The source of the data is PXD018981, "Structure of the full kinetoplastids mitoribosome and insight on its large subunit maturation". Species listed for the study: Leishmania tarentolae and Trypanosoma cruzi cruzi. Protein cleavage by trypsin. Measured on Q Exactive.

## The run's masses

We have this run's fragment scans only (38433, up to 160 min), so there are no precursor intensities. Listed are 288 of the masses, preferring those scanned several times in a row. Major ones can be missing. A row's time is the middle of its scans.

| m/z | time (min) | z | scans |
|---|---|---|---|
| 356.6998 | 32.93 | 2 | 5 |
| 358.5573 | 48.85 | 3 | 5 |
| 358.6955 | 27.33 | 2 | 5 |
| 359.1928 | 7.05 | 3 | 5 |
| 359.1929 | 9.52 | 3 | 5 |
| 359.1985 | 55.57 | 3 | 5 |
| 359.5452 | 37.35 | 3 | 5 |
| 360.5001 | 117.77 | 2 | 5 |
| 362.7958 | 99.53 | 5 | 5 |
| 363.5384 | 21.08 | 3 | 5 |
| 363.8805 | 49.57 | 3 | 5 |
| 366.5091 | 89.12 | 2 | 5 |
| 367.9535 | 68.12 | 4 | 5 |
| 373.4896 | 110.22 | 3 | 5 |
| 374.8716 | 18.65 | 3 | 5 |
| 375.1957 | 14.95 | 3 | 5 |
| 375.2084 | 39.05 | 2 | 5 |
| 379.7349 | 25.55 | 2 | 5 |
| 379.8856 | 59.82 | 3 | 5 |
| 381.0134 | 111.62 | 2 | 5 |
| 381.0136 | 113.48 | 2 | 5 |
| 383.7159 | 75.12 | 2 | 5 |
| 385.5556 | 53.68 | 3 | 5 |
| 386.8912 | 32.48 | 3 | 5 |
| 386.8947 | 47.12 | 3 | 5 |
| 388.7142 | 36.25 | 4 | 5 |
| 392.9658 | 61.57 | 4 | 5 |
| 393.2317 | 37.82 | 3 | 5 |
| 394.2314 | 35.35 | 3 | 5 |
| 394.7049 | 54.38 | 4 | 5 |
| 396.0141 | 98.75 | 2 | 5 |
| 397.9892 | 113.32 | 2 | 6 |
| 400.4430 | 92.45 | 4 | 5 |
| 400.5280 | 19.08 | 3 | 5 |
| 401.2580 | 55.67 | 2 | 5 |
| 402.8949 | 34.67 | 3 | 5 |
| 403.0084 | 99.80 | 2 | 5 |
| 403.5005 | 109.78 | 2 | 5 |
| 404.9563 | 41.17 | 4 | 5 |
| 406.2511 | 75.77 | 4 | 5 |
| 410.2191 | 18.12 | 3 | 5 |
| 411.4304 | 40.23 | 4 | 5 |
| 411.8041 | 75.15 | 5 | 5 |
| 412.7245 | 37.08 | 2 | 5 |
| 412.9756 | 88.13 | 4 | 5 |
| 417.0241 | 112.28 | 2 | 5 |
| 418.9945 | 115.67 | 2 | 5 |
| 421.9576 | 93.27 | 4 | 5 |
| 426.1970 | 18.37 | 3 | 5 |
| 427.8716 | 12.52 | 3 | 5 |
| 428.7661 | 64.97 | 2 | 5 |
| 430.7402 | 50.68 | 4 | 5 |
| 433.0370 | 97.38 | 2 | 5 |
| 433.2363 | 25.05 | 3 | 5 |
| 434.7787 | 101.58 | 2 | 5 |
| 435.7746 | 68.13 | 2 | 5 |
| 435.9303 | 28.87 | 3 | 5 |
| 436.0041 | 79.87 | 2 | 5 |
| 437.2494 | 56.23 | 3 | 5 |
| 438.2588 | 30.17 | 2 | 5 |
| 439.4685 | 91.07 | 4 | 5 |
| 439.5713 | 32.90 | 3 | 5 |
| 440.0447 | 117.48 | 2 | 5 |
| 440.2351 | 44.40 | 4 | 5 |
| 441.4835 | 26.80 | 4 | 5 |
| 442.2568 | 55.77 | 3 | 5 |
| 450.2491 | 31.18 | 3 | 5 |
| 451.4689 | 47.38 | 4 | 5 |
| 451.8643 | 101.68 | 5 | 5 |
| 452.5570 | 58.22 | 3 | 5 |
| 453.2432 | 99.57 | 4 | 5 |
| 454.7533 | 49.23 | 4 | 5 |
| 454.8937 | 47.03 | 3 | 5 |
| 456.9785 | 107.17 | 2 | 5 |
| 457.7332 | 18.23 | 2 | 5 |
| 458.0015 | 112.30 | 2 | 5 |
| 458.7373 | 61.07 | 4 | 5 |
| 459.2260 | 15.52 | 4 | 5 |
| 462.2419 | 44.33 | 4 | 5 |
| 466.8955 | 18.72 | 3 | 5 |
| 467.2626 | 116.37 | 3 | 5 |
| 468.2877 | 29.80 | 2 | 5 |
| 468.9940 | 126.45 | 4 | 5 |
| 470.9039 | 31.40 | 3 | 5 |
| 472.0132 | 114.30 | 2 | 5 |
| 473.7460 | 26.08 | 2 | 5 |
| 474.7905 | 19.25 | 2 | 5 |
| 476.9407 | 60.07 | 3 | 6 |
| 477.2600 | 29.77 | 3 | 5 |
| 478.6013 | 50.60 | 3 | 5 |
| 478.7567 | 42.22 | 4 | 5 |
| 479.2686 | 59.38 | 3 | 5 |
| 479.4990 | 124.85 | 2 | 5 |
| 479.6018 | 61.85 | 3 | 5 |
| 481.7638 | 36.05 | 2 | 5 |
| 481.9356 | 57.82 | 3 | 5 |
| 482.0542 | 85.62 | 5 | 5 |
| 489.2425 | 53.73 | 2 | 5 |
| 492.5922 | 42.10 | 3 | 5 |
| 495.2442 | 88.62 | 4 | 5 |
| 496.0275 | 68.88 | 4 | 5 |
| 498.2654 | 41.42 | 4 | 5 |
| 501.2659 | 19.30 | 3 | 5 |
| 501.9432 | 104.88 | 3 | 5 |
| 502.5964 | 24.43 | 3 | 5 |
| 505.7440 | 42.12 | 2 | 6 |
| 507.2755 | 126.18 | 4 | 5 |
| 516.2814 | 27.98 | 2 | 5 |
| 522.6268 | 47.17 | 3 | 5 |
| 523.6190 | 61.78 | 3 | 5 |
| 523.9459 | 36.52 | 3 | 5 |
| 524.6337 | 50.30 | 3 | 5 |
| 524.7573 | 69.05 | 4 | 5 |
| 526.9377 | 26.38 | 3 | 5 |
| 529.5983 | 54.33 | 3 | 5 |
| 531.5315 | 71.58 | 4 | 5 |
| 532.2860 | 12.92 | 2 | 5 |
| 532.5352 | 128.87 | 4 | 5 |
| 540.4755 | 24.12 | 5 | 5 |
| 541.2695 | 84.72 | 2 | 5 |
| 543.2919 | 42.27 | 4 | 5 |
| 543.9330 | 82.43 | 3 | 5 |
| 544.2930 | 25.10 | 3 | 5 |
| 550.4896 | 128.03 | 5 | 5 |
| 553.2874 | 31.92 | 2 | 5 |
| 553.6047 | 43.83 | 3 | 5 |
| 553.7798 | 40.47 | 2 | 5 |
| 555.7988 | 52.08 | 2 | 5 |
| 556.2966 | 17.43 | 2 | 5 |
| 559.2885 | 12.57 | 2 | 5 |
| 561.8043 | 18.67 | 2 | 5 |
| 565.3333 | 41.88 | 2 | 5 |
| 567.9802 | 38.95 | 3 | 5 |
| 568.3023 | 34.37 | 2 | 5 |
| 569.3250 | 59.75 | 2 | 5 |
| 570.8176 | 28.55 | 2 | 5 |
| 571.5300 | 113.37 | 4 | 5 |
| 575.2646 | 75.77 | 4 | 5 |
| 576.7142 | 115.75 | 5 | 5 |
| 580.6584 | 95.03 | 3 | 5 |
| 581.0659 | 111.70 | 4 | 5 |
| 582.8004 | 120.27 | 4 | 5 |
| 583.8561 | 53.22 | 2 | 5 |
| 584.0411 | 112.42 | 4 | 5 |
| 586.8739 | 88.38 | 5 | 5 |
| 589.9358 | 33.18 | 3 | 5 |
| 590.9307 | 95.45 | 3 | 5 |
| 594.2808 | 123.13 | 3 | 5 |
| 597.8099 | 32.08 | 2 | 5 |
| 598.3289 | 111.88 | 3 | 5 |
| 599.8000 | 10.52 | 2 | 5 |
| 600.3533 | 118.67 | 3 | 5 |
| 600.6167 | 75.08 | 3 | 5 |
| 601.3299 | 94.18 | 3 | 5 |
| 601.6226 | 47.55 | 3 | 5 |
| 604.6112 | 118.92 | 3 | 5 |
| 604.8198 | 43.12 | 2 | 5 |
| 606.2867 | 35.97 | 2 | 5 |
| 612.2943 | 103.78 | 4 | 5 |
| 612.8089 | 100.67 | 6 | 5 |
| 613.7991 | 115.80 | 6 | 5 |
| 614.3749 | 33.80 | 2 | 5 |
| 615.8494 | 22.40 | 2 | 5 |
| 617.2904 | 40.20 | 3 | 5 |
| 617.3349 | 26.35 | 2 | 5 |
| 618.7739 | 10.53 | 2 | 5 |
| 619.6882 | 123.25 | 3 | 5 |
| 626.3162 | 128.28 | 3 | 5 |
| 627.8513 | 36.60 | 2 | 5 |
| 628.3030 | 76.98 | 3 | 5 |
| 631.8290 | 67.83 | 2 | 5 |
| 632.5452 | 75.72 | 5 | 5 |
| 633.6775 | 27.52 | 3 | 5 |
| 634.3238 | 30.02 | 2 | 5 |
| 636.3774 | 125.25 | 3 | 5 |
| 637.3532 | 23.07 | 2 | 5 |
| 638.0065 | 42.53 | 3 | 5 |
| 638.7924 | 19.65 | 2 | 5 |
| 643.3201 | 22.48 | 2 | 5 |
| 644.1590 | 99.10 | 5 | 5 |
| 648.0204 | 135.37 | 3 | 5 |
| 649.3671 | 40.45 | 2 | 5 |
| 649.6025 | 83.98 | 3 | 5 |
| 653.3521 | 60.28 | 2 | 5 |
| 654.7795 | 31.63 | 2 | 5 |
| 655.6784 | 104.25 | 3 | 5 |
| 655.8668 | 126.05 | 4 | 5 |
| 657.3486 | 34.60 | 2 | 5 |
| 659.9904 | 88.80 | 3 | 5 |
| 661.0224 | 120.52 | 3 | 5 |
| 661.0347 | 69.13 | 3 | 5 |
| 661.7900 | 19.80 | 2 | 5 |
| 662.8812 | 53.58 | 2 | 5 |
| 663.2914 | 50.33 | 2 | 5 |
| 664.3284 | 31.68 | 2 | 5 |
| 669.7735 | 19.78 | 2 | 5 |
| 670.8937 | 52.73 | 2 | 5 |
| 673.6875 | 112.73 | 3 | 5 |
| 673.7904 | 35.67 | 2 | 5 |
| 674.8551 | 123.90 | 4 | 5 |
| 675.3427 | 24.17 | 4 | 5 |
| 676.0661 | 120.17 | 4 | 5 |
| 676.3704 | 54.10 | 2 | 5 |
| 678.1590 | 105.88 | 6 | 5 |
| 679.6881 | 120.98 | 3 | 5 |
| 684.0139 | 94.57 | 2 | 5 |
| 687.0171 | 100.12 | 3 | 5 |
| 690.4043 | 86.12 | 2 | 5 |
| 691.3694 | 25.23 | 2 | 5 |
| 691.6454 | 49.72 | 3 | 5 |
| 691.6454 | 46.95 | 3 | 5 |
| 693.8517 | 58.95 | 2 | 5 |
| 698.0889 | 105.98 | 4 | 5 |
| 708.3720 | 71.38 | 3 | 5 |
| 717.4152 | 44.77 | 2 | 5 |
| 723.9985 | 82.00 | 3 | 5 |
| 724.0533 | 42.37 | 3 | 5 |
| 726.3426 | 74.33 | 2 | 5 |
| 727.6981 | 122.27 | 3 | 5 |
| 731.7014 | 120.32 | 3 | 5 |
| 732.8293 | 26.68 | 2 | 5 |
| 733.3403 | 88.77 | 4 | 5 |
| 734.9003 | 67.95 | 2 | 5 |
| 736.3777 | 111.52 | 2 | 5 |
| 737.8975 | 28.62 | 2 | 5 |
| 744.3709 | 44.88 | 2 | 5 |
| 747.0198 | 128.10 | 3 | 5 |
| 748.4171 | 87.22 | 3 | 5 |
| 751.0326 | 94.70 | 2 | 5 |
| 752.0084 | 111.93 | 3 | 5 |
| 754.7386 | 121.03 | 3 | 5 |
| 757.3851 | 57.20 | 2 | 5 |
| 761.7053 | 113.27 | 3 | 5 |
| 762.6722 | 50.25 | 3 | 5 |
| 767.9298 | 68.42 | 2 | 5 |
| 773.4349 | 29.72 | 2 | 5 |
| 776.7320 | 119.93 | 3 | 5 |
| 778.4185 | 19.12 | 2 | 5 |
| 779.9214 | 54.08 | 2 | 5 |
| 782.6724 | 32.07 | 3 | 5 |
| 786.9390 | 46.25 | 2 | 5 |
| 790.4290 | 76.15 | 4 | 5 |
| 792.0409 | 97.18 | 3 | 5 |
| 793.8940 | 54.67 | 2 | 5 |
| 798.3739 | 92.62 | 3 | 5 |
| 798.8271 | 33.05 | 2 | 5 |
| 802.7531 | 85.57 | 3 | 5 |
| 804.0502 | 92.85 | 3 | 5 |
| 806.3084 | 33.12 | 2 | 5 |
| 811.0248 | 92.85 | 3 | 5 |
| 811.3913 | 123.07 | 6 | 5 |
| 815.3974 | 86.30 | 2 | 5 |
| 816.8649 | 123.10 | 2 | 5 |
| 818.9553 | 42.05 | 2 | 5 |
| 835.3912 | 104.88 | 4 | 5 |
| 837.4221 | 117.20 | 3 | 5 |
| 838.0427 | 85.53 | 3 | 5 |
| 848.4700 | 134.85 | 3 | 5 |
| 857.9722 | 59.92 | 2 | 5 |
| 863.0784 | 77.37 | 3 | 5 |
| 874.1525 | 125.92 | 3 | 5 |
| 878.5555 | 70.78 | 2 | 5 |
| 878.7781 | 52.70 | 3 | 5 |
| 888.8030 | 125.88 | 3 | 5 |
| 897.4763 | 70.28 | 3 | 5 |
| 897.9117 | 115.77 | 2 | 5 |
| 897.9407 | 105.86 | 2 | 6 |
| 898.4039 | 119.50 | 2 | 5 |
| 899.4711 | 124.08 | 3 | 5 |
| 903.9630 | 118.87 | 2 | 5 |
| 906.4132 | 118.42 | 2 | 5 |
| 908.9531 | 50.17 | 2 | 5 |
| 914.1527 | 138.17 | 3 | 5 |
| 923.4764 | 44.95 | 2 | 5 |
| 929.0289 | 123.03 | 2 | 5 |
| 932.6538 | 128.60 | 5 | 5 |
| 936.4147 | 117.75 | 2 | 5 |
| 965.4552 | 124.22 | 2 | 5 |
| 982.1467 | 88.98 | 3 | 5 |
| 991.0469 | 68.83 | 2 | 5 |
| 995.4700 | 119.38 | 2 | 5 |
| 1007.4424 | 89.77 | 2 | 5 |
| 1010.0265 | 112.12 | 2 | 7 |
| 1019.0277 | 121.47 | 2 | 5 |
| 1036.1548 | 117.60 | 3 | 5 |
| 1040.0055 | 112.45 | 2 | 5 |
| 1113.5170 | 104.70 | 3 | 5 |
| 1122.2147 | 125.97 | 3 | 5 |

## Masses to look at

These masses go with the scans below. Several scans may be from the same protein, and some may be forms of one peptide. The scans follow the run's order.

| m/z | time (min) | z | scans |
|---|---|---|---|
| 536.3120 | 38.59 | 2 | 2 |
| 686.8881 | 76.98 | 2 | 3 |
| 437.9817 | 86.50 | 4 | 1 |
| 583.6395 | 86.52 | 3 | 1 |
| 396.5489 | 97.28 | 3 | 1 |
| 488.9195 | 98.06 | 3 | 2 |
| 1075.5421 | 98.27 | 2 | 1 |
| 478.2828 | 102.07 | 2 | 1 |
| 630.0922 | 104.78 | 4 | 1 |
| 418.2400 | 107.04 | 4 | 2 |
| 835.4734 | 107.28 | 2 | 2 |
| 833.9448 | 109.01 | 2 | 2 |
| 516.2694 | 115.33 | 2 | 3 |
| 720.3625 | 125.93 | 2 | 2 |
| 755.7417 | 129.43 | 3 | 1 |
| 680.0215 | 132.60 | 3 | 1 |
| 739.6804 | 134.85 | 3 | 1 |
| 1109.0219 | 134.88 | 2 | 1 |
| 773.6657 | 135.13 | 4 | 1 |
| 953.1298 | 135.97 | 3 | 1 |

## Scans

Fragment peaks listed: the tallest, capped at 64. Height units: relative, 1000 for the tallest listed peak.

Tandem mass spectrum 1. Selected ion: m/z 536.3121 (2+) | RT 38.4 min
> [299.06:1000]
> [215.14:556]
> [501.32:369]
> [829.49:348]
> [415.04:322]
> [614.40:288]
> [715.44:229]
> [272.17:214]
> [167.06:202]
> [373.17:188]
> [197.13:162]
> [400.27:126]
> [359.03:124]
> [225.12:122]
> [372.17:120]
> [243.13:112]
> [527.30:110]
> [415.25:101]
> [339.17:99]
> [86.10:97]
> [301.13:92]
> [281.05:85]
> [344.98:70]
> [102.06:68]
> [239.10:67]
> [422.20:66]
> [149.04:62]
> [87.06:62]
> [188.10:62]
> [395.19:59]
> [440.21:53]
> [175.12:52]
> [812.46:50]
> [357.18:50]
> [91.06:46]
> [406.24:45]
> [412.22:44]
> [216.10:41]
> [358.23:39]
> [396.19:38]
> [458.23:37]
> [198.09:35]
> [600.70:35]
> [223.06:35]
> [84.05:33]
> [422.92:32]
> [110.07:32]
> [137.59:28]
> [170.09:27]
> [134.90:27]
Assigned peaks: 175.12 y1 | 272.17 y2 | 400.27 y3 | 501.32 y4 | 614.40 y5 | 715.44 y6 | 358.23 y6^2 | 829.49 y7 | 415.25 y7^2 | 243.13 b2 | 357.18 b3 | 458.23 b4 | 812.46 y7-NH3 | 406.24 y7-H2O^2 | 225.12 b2-H2O | 339.17 b3-H2O | 440.21 b4-H2O | 102.06 a1 | 215.14 a2 | 527.30 precursor-H2O^2 | 188.10 internal NT-CO | 198.09 internal NT-H2O | 216.10 internal NT | 84.05 immonium E-H2O | 86.10 immonium L/I | 87.06 immonium N
Interpretation: ELNTLTKPR (prob. 99%)

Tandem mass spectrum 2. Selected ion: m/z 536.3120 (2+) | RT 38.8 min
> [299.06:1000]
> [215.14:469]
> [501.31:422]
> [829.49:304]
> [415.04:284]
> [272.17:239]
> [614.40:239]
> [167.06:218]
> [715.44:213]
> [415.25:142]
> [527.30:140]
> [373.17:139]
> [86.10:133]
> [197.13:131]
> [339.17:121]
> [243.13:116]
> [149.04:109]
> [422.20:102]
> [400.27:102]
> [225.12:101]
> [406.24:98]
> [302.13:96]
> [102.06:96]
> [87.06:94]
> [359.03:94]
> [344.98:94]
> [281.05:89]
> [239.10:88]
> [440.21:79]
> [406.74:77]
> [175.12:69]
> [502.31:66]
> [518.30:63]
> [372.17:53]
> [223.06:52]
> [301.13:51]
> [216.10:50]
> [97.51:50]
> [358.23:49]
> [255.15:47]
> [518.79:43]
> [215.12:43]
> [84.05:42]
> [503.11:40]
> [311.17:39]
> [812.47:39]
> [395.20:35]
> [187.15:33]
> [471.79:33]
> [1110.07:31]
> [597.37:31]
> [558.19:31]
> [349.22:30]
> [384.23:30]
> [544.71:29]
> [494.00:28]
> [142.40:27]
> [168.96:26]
The same precursor as scan 1 and at about the same time. The peaks in common include scan 1's y2, y3, y4, y5, y6, y6^2, y7 and y7^2.
Assigned peaks: 175.12 y1 | 272.17 y2 | 400.27 y3 | 501.31 y4 | 614.40 y5 | 715.44 y6 | 358.23 y6^2 | 829.49 y7 | 415.25 y7^2 | 471.79 y8^2 | 243.13 b2 | 255.15 y2-NH3 | 597.37 y5-NH3 | 349.22 y6-H2O^2 | 812.47 y7-NH3 | 406.24 y7-H2O^2 | 406.74 y7-NH3^2 | 225.12 b2-H2O | 339.17 b3-H2O | 440.21 b4-H2O | 102.06 a1 | 215.14 a2 | 527.30 precursor-H2O^2 | 216.10 internal NT | 84.05 immonium E-H2O | 86.10 immonium L/I | 87.06 immonium N
Interpretation: ELNTLTKPR (prob. 99%)

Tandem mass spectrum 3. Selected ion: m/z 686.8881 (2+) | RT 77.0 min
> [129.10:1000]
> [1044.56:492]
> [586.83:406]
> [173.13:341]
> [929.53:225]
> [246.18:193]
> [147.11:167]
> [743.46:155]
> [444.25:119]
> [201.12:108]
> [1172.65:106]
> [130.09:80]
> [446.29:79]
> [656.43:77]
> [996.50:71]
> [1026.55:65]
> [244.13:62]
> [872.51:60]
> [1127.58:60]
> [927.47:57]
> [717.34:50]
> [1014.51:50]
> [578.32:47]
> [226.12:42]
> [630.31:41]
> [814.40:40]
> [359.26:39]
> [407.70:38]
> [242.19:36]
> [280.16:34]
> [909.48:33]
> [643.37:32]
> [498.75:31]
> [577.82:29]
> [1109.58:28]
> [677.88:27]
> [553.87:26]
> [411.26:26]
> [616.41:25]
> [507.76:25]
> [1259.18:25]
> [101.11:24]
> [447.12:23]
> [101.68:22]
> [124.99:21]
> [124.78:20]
Assigned peaks: 147.11 y1 | 246.18 y2 | 1172.65 y11 | 586.83 y11^2 | 201.12 b2 | 411.26 b4 | 1026.55 b10 | 129.10 y1-H2O | 130.09 y1-NH3 | 577.82 y11-H2O^2 | 578.32 y11-NH3^2 | 1109.58 b11-H2O | 173.13 a2 | 677.88 precursor-H2O^2 | 101.11 immonium K
Interpretation: LSIPKAEGTETVK (prob. 85%) or LSPIKAEGTETVK (prob. 5%)
The order of two neighbouring residues is in doubt.

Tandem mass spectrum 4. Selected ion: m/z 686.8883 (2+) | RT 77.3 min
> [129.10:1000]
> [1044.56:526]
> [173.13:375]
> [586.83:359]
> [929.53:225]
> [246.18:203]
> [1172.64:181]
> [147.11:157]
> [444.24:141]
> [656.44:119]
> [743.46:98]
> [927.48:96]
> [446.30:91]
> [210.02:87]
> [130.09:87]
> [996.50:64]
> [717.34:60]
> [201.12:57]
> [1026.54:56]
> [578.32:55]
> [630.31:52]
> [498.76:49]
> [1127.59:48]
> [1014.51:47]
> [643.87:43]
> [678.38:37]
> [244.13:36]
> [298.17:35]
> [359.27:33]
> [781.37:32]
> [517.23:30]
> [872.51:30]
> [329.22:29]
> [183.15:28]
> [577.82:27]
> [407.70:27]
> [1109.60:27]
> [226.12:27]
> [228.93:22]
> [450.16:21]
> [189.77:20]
Same precursor as scan 3 and at about the same time. Recurring here: that scan's b2, b10, y1, y2, y11 and y11^2.
Assigned peaks: 147.11 y1 | 246.18 y2 | 1172.64 y11 | 586.83 y11^2 | 201.12 b2 | 1026.54 b10 | 1127.59 b11 | 129.10 y1-H2O | 130.09 y1-NH3 | 329.22 y3-H2O | 577.82 y11-H2O^2 | 578.32 y11-NH3^2 | 173.13 a2 | 678.38 precursor-NH3^2 | 298.17 internal SIP
Interpretation: LSIPKAEGTETVK (prob. 85%) or LSPIKAEGTETVK (prob. 5%)
The order of two neighbouring residues is in doubt.

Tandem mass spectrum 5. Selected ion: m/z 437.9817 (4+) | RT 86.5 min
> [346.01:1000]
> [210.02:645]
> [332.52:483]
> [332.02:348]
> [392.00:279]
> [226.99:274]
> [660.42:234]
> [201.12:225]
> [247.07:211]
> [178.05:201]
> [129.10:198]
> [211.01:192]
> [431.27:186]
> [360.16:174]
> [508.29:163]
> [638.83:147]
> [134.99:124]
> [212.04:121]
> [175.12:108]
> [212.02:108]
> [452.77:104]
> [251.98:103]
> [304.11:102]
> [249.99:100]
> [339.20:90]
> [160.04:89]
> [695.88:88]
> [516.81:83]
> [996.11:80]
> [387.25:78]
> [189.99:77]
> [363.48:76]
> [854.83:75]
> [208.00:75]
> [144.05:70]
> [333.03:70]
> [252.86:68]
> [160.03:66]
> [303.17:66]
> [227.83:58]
Assigned peaks: 175.12 y1 | 303.17 y2 | 431.27 y3 | 660.42 y5 | 387.25 y6^2 | 452.77 y7^2 | 516.81 y8^2 | 638.83 y10^2 | 247.07 b2 | 360.16 b3 | 508.29 y8-NH3^2
Interpretation: MDLIDEQMLTKKQR (prob. 99%)

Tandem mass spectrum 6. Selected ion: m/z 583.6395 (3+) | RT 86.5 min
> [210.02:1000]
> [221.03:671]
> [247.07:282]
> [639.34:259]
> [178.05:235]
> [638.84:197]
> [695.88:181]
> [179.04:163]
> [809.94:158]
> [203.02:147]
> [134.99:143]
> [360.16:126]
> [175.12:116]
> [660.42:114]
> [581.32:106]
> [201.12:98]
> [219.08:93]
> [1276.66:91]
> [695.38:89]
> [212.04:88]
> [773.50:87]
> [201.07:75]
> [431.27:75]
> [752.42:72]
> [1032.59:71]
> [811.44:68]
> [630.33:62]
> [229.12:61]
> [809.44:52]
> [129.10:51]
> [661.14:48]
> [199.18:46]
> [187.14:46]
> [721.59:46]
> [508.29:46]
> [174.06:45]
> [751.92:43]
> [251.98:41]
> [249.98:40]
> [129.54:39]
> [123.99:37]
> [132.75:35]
Same neutral mass as scan 5, at another charge and at about the same time. Shared peaks include that scan's b2, b3, y1, y3, y5 and y10^2.
Assigned peaks: 175.12 y1 | 431.27 y3 | 660.42 y5 | 773.50 y6 | 1032.59 y8 | 581.32 y9^2 | 1276.66 y10 | 638.84 y10^2 | 695.38 y11^2 | 751.92 y12^2 | 809.44 y13^2 | 247.07 b2 | 360.16 b3 | 508.29 y8-NH3^2 | 630.33 y10-NH3^2 | 219.08 a2 | 639.34 y10^2 13C | 752.42 y12^2 13C
Interpretation: MDLIDEQMLTKKQR (prob. 99%)

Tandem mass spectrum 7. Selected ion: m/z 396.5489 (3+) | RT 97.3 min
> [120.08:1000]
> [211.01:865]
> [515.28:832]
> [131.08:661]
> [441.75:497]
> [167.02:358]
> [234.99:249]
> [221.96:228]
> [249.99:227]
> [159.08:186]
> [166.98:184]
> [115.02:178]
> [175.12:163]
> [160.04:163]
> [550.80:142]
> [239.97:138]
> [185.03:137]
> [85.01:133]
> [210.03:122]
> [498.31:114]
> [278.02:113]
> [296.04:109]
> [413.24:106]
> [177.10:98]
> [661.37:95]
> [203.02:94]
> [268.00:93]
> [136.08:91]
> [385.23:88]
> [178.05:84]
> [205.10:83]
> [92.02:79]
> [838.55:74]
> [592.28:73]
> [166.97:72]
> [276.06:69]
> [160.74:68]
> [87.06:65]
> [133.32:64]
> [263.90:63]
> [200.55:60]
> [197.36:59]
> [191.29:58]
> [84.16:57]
Assigned peaks: 175.12 y1 | 413.24 y6^2 | 441.75 y7^2 | 515.28 y8^2 | 550.80 y9^2 | 159.08 b2 | 385.23 y3-NH3 | 498.31 y4-NH3 | 661.37 y5-NH3 | 131.08 a2 | 177.10 internal FG-CO | 205.10 internal FG | 120.08 immonium F | 136.08 immonium Y
Interpretation: SAFGFYLARR (prob. 98%)

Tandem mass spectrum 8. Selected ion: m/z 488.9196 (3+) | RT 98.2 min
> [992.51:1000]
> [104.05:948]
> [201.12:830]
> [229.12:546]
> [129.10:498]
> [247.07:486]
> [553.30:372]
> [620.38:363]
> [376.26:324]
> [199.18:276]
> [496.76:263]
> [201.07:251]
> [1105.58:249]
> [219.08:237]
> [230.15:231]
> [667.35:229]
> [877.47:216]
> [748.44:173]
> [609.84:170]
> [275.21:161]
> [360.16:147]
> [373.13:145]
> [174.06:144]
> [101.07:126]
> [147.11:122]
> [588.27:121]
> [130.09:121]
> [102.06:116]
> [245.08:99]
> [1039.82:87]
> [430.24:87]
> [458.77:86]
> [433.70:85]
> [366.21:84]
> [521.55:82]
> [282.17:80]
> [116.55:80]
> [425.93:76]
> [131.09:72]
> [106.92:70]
Compared with scan 6, this peptide measures about 284.16 Da lighter. Shared peaks include scan 6's b2 and b3. Shifted by that mass, divided by the ion's charge: that scan's y3 to 147.11 (y1 here), y5 to 376.26 (y3 here), y8 to 748.44 (y6 here), y10 to 992.51 (y8 here), y10^2 to 496.76 (y8^2 here).
Assigned peaks: 147.11 y1 | 275.21 y2 | 376.26 y3 | 620.38 y5 | 748.44 y6 | 877.47 y7 | 992.51 y8 | 496.76 y8^2 | 553.30 y9^2 | 609.84 y10^2 | 667.35 y11^2 | 247.07 b2 | 360.16 b3 | 588.27 b5 | 129.10 y1-H2O | 130.09 y1-NH3 | 366.21 y6-NH3^2 | 430.24 y7-H2O^2 | 219.08 a2 | 201.12 internal DL-CO | 229.12 internal DL | 230.15 internal TK | 245.08 internal DE | 373.13 internal DEQ | 101.07 immonium Q | 102.06 immonium E | 104.05 immonium M
Interpretation: MDLIDEQMLTKK (prob. 99%)

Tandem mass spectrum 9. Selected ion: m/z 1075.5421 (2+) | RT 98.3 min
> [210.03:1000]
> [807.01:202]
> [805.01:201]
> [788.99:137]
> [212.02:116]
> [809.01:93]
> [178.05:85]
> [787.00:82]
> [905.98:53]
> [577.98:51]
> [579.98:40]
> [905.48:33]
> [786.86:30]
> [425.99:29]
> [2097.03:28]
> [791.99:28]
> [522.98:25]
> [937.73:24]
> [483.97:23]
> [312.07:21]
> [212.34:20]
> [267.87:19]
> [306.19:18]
Assigned peaks: no assignments
Interpretation: no reliable match

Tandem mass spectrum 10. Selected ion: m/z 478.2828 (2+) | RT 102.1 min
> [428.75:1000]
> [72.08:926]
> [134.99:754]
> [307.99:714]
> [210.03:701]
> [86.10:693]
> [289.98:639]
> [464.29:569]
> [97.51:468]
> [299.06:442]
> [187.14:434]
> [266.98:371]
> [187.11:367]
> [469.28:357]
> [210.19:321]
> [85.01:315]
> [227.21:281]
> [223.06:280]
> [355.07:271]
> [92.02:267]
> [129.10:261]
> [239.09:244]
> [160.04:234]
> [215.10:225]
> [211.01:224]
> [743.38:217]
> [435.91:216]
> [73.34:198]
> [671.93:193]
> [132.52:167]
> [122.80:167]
Assigned peaks: no assignments
Interpretation: unidentified

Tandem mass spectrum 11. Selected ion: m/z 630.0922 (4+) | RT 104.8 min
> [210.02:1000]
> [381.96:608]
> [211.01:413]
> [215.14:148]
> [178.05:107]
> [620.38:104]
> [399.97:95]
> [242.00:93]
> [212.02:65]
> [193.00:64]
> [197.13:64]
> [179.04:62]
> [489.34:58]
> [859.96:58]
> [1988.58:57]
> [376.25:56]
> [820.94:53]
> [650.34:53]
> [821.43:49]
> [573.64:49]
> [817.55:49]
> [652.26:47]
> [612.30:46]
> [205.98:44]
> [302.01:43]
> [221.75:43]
Assigned peaks: 376.25 y3 | 489.34 y4 | 620.38 y5 | 650.34 b11^2 | 820.94 b14^2 | 215.14 a2
Interpretation: ELNTLTKPRMDLIDEQMLTKK (prob. 90%)

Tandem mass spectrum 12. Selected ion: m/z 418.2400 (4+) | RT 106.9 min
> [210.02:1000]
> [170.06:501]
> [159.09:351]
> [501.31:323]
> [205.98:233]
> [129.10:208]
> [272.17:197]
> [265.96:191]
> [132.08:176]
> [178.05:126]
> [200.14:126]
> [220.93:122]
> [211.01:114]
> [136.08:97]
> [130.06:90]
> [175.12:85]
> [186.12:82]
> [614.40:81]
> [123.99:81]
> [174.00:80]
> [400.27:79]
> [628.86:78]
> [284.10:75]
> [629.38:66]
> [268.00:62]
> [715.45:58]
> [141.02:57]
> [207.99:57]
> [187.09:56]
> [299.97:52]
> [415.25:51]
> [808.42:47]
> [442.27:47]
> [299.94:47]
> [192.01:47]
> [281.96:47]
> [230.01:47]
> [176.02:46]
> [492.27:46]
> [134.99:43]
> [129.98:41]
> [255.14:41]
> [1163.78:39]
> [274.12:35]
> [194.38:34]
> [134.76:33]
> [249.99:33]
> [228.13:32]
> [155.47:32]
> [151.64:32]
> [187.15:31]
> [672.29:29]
Compared with scan 1, the neutral mass is about 598.32 Da heavier. Shared peaks include scan 1's y1, y2, y3, y4, y5, y6 and y7^2.
Assigned peaks: 175.12 y1 | 272.17 y2 | 400.27 y3 | 501.31 y4 | 614.40 y5 | 715.45 y6 | 415.25 y7^2 | 628.86 y11^2 | 255.14 y2-NH3 | 284.10 b2-NH3 | 159.09 immonium W
Interpretation: WNIGKELNTLTKPR (prob. 99%)

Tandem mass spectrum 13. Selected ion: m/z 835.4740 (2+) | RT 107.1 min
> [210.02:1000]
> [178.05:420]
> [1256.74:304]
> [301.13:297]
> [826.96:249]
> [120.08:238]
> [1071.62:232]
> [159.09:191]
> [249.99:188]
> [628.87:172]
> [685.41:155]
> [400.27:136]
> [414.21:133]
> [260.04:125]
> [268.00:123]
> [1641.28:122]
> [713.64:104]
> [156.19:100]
Assigned peaks: 400.27 y3 | 1071.62 y9 | 1256.74 y11 | 628.87 y11^2 | 685.41 y12^2 | 301.13 b2 | 414.21 b3 | 826.96 precursor-NH3^2 | 159.09 immonium W
Interpretation: WNIGKELNTLTKPR (prob. 90%)

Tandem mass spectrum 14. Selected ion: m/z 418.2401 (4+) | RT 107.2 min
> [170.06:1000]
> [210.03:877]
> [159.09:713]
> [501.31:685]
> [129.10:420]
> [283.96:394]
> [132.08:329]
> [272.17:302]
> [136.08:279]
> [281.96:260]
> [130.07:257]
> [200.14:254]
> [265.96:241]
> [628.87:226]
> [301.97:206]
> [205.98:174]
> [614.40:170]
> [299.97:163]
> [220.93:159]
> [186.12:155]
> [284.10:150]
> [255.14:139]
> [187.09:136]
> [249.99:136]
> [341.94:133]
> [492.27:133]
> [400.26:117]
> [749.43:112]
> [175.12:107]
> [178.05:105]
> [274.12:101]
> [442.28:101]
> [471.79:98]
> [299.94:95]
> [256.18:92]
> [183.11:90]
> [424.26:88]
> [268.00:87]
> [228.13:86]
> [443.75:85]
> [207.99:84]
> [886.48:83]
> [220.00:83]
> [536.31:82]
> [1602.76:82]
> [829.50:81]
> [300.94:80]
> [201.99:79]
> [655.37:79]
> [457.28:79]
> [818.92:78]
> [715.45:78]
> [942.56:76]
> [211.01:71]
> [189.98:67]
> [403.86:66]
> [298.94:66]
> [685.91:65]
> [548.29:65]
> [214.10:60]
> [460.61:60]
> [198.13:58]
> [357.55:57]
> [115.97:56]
The same precursor as scan 12 and at about the same time. Shared peaks include that scan's y1, y2, y3, y4, y5, y6 and y11^2.
Assigned peaks: 175.12 y1 | 272.17 y2 | 400.26 y3 | 501.31 y4 | 614.40 y5 | 715.45 y6 | 829.50 y7 | 942.56 y8 | 471.79 y8^2 | 536.31 y9^2 | 628.87 y11^2 | 457.28 y12^3 | 255.14 y2-NH3 | 284.10 b2-NH3 | 159.09 immonium W
Interpretation: WNIGKELNTLTKPR (prob. 99%)

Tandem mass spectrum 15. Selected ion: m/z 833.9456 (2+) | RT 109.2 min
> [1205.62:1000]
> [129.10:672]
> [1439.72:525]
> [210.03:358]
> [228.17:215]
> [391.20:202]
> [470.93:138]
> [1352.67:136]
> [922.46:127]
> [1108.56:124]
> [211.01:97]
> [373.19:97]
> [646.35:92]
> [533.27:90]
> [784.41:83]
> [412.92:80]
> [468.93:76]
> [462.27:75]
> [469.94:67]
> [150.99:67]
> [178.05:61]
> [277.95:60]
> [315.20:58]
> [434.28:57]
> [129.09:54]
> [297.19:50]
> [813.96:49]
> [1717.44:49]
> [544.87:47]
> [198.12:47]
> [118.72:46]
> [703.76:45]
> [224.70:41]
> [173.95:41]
Assigned peaks: 533.27 y5 | 922.46 y8 | 1108.56 y10 | 1205.62 y11 | 1352.67 y12 | 1439.72 y13 | 784.41 y14^2 | 228.17 b2 | 315.20 b3 | 462.27 b4 | 646.35 b6 | 297.19 b3-H2O | 434.28 a4
Interpretation: VKSFPSVFELSSPSR (prob. 99%)

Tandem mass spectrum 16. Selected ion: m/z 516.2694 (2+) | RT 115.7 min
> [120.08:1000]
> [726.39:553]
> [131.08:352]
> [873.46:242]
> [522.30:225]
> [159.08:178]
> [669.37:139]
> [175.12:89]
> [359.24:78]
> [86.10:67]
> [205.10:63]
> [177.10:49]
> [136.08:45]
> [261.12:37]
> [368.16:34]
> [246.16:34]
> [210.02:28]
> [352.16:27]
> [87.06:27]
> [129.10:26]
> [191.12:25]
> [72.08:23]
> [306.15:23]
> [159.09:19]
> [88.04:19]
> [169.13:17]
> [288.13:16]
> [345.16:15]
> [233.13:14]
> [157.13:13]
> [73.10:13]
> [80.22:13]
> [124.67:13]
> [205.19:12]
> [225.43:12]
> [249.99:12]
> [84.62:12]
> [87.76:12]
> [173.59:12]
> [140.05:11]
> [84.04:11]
Assigned peaks: 175.12 y1 | 246.16 y2 | 359.24 y3 | 522.30 y4 | 669.37 y5 | 726.39 y6 | 873.46 y7 | 159.08 b2 | 306.15 b3 | 288.13 b3-H2O | 345.16 b4-H2O | 131.08 a2 | 177.10 internal FG-CO | 205.10 internal FG | 352.16 internal FGF | 368.16 internal GFY | 86.10 immonium L/I | 120.08 immonium F | 136.08 immonium Y
Interpretation: SAFGFYLAR (prob. 99%)

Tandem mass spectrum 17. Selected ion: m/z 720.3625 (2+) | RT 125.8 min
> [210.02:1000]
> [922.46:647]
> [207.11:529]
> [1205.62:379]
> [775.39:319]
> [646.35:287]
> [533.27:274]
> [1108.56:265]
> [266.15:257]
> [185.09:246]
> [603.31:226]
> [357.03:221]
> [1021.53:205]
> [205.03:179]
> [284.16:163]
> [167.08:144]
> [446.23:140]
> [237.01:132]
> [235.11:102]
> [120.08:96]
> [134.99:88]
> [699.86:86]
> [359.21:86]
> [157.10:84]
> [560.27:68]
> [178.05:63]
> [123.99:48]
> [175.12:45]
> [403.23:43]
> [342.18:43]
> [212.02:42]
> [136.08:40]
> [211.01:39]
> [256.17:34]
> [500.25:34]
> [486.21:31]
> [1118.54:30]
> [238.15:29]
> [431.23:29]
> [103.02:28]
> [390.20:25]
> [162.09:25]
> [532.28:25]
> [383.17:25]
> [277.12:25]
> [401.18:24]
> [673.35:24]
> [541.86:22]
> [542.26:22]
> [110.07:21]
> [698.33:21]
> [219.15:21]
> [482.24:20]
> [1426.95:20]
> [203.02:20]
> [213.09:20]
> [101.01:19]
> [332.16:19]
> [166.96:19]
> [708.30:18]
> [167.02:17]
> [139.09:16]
Against scan 15, the neutral mass is about 227.17 Da lighter. Shared peaks include scan 15's y5, y8, y10 and y11. Moved by the same mass: that scan's b4 to 235.11 (b2 here).
Assigned peaks: 175.12 y1 | 359.21 y3 | 446.23 y4 | 533.27 y5 | 646.35 y6 | 775.39 y7 | 922.46 y8 | 1021.53 y9 | 1108.56 y10 | 1205.62 y11 | 603.31 y11^2 | 235.11 b2 | 332.16 b3 | 342.18 y3-NH3 | 401.18 b4-H2O | 500.25 b5-H2O | 207.11 a2 | 157.10 internal PS-CO | 167.08 internal PS-H2O | 185.09 internal PS | 266.15 internal PSV-H2O | 277.12 internal FE | 284.16 internal PSV | 390.20 internal FEL | 431.23 internal FPSV | 560.27 internal PSVFE | 673.35 internal PSVFEL | 120.08 immonium F
Interpretation: SFPSVFELSSPSR (prob. 99%)

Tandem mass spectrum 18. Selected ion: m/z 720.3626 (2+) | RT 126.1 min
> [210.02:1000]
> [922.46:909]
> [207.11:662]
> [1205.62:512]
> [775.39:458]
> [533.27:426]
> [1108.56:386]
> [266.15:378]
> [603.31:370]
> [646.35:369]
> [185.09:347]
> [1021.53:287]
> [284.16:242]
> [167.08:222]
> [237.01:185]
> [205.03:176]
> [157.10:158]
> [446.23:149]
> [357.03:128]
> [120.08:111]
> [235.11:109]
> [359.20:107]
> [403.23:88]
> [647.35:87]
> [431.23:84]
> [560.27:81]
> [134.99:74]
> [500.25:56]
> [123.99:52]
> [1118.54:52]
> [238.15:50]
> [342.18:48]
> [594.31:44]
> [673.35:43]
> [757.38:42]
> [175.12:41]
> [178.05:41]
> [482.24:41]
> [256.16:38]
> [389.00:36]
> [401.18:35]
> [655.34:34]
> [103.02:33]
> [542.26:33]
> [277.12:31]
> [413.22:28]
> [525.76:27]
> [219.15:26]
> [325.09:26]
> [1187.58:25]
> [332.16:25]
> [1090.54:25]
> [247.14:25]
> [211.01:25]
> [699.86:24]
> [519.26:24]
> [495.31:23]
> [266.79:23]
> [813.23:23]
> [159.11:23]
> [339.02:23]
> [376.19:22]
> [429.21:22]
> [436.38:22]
Same precursor as scan 17 and at about the same time. Shared peaks include that scan's y5, y6, y7, y8, y9, y10, y11 and y11^2.
Assigned peaks: 175.12 y1 | 359.20 y3 | 446.23 y4 | 533.27 y5 | 646.35 y6 | 775.39 y7 | 922.46 y8 | 1021.53 y9 | 1108.56 y10 | 1205.62 y11 | 603.31 y11^2 | 235.11 b2 | 332.16 b3 | 342.18 y3-NH3 | 429.21 y4-NH3 | 757.38 y7-H2O | 1090.54 y10-H2O | 594.31 y11-H2O^2 | 401.18 b4-H2O | 500.25 b5-H2O | 207.11 a2 | 157.10 internal PS-CO | 167.08 internal PS-H2O | 185.09 internal PS | 219.15 internal VF-CO | 247.14 internal VF | 266.15 internal PSV-H2O | 277.12 internal FE | 284.16 internal PSV | 376.19 internal VFE | 431.23 internal FPSV | 560.27 internal PSVFE | 120.08 immonium F
Interpretation: SFPSVFELSSPSR (prob. 99%)

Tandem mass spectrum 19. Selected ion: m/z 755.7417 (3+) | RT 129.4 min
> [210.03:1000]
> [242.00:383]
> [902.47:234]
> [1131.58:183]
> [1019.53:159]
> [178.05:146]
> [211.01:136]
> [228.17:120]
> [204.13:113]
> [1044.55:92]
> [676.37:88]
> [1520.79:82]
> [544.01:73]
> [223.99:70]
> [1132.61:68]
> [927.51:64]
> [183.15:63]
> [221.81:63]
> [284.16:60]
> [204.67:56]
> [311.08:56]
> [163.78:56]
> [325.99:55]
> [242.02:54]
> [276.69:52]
Compared with scan 15, this peptide measures about 598.33 Da heavier. Shared peaks include that scan's b2. Shifted by that mass: scan 15's y5 to 1131.58 (y10 here), y8 to 1520.79 (y13 here).
Assigned peaks: 204.13 y2 | 1044.55 y9 | 1131.58 y10 | 1520.79 y13 | 902.47 y16^2 | 1019.53 y18^2 | 228.17 b2 | 284.16 internal PSV
Interpretation: VKSFPSVFELSSPSRWNIGK (prob. 90%)

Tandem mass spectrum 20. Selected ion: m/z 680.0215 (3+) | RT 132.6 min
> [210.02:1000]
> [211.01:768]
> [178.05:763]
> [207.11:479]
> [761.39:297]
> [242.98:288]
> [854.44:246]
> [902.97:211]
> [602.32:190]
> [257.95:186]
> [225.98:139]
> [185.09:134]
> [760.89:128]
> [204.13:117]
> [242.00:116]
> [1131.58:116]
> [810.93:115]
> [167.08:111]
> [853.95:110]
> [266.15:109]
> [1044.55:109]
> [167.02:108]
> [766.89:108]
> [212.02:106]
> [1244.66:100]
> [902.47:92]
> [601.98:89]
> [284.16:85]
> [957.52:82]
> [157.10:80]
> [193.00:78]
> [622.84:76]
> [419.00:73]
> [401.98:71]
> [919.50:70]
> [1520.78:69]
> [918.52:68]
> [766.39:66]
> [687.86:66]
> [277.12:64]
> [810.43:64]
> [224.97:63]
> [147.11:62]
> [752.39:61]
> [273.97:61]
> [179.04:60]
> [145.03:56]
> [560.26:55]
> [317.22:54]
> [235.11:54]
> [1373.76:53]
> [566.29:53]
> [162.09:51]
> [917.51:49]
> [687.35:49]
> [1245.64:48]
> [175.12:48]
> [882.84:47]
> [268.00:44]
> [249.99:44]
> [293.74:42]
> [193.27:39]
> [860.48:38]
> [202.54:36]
Against scan 19, this peptide measures about 227.16 Da lighter. The peaks in common include that scan's y2, y9, y10, y13 and y16^2.
Assigned peaks: 147.11 y1 | 204.13 y2 | 317.22 y3 | 860.48 y7 | 957.52 y8 | 1044.55 y9 | 1131.58 y10 | 566.29 y10^2 | 1244.66 y11 | 622.84 y11^2 | 687.35 y12^2 | 1520.78 y13 | 760.89 y13^2 | 810.43 y14^2 | 853.95 y15^2 | 902.47 y16^2 | 601.98 y16^3 | 235.11 b2 | 752.39 y13-NH3^2 | 207.11 a2 | 266.15 internal PSV-H2O | 284.16 internal PSV | 602.32 y16^3 13C | 810.93 y14^2 13C
Interpretation: SFPSVFELSSPSRWNIGK (prob. 99%)

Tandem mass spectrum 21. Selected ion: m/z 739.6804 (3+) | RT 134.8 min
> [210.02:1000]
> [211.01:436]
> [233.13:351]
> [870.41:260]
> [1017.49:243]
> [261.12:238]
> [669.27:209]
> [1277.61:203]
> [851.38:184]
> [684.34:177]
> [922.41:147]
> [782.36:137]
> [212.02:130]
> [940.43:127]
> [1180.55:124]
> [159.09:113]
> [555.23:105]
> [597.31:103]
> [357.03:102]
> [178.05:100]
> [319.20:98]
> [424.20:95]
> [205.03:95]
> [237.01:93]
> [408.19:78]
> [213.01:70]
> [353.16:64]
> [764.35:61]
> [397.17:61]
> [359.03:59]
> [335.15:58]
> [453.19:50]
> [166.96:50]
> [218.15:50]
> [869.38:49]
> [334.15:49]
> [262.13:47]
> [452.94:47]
Assigned peaks: 218.15 y2 | 319.20 y3 | 597.31 y5 | 684.34 y6 | 870.41 y7 | 1017.49 y8 | 1180.55 y9 | 1277.61 y10 | 353.16 b3 | 424.20 b4 | 555.23 b5 | 669.27 b6 | 335.15 b6^2 | 782.36 b7 | 869.38 b8 | 940.43 b9 | 764.35 b7-H2O | 851.38 b8-H2O | 922.41 b9-H2O | 233.13 internal PY-CO | 261.12 internal PY | 408.19 internal PYF | 159.09 immonium W
Interpretation: NTHAMNLSAPYFWSFMTAK (prob. 99%)

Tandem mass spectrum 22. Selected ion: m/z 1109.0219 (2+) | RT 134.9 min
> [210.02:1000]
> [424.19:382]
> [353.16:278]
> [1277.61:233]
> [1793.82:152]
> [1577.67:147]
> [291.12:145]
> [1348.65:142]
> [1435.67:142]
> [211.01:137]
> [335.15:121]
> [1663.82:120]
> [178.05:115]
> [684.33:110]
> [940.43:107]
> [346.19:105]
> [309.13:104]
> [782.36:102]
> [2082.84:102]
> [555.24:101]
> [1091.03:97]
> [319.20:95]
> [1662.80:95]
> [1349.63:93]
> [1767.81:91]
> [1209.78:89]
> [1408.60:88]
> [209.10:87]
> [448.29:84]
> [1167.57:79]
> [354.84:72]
The same neutral mass as scan 21, at another charge and at about the same time. Shared peaks include that scan's b3, b4, b5, b7, b9, y3, y6 and y10.
Assigned peaks: 319.20 y3 | 684.33 y6 | 1277.61 y10 | 1348.65 y11 | 1435.67 y12 | 1662.80 y14 | 1793.82 y15 | 353.16 b3 | 424.19 b4 | 555.24 b5 | 782.36 b7 | 940.43 b9 | 1767.81 b15 | 335.15 b3-H2O | 209.10 internal HA | 1663.82 y14 13C
Interpretation: NTHAMNLSAPYFWSFMTAK (prob. 99%)

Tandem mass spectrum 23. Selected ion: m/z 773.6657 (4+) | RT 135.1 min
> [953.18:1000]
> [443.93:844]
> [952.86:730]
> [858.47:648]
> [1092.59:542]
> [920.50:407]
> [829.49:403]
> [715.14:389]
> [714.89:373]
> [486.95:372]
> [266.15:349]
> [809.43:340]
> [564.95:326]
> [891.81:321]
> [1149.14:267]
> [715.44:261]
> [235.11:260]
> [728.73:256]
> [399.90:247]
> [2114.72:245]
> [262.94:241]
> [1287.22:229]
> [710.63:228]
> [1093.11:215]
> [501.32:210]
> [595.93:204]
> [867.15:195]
Assigned peaks: 501.32 y4 | 715.44 y6 | 829.49 y7 | 1092.59 y19^2 | 728.73 y19^3 | 1149.14 y20^2 | 809.43 y21^3 | 858.47 y22^3 | 920.50 y24^3 | 952.86 y25^3 | 714.89 y25^4 | 235.11 b2 | 715.14 y25^4 13C
Interpretation: SFPSVFELSSPSRWNIGKELNTLTKPR isolated at M+1 (prob. 90%)

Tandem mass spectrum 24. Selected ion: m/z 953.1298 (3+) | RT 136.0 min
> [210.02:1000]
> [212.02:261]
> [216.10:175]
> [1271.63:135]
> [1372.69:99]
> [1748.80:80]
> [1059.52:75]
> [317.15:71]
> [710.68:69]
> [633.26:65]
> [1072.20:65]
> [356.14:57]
Assigned peaks: 1271.63 y11 | 1372.69 y12 | 1059.52 y18^2 | 216.10 b2 | 317.15 b3 | 356.14 internal PEE
Interpretation: SQTYFLPEENYITGDWTGKFFVSK (prob. 60%)

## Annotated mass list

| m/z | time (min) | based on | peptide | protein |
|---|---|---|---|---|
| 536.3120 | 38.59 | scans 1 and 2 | ELNTLTKPR | Uncharacterized protein (A0A2V2V5K4) |
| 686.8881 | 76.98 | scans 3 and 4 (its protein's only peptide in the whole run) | LSIPKAEGTETVK | Putative trans-sialidase, Group VI (A0A2V2W4I9) (rests on one peptide) |
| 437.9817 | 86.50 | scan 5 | MDLIDEQMLTKKQR | Uncharacterized protein (A0A2V2V5K4) |
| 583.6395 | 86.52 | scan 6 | MDLIDEQMLTKKQR | Uncharacterized protein (A0A2V2V5K4) |
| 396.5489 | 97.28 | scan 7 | SAFGFYLARR | Uncharacterized protein (A0A2V2V5K4) |
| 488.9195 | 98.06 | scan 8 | MDLIDEQMLTKK | Uncharacterized protein (A0A2V2V5K4) |
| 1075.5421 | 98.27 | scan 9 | unknown | - |
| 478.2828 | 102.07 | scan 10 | unknown | - |
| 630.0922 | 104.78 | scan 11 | ELNTLTKPRMDLIDEQMLTKK | Uncharacterized protein (A0A2V2V5K4) |
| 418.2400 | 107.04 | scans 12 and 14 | WNIGKELNTLTKPR | Uncharacterized protein (A0A2V2V5K4) |
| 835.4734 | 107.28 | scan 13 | WNIGKELNTLTKPR | Uncharacterized protein (A0A2V2V5K4) |
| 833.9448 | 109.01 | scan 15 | VKSFPSVFELSSPSR | Uncharacterized protein (A0A2V2V5K4) |
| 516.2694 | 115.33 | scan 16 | SAFGFYLAR | Uncharacterized protein (A0A2V2V5K4) |
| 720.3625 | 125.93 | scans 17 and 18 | SFPSVFELSSPSR | Uncharacterized protein (A0A2V2V5K4) |
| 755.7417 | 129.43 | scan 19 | VKSFPSVFELSSPSRWNIGK | Uncharacterized protein (A0A2V2V5K4) |
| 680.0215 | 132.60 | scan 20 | SFPSVFELSSPSRWNIGK | Uncharacterized protein (A0A2V2V5K4) |
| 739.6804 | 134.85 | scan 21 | NTHAMNLSAPYFWSFMTAK | Uncharacterized protein (A0A2V2V5K4) |
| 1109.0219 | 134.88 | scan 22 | NTHAMNLSAPYFWSFMTAK | Uncharacterized protein (A0A2V2V5K4) |
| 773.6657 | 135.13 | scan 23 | SFPSVFELSSPSRWNIGKELNTLTKPR isolated at M+1 | Uncharacterized protein (A0A2V2V5K4) |
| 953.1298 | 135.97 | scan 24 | SQTYFLPEENYITGDWTGKFFVSK (uncertain) | Uncharacterized protein (A0A2V2V5K4), if the peptide is right |

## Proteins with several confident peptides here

- Scans 1, 2, 5, 6, 7, 8, 11, 12, 13, 14, 15, 16, 17, 18, 19, 20, 21, 22 and 23: 13 peptides of Uncharacterized protein (C4B63_42g44, A0A2V2V5K4, Trypanosoma cruzi). These scans cover residues 36-45, 60-78 and 119-161 of its 172 residues. Scan 24 may belong here too.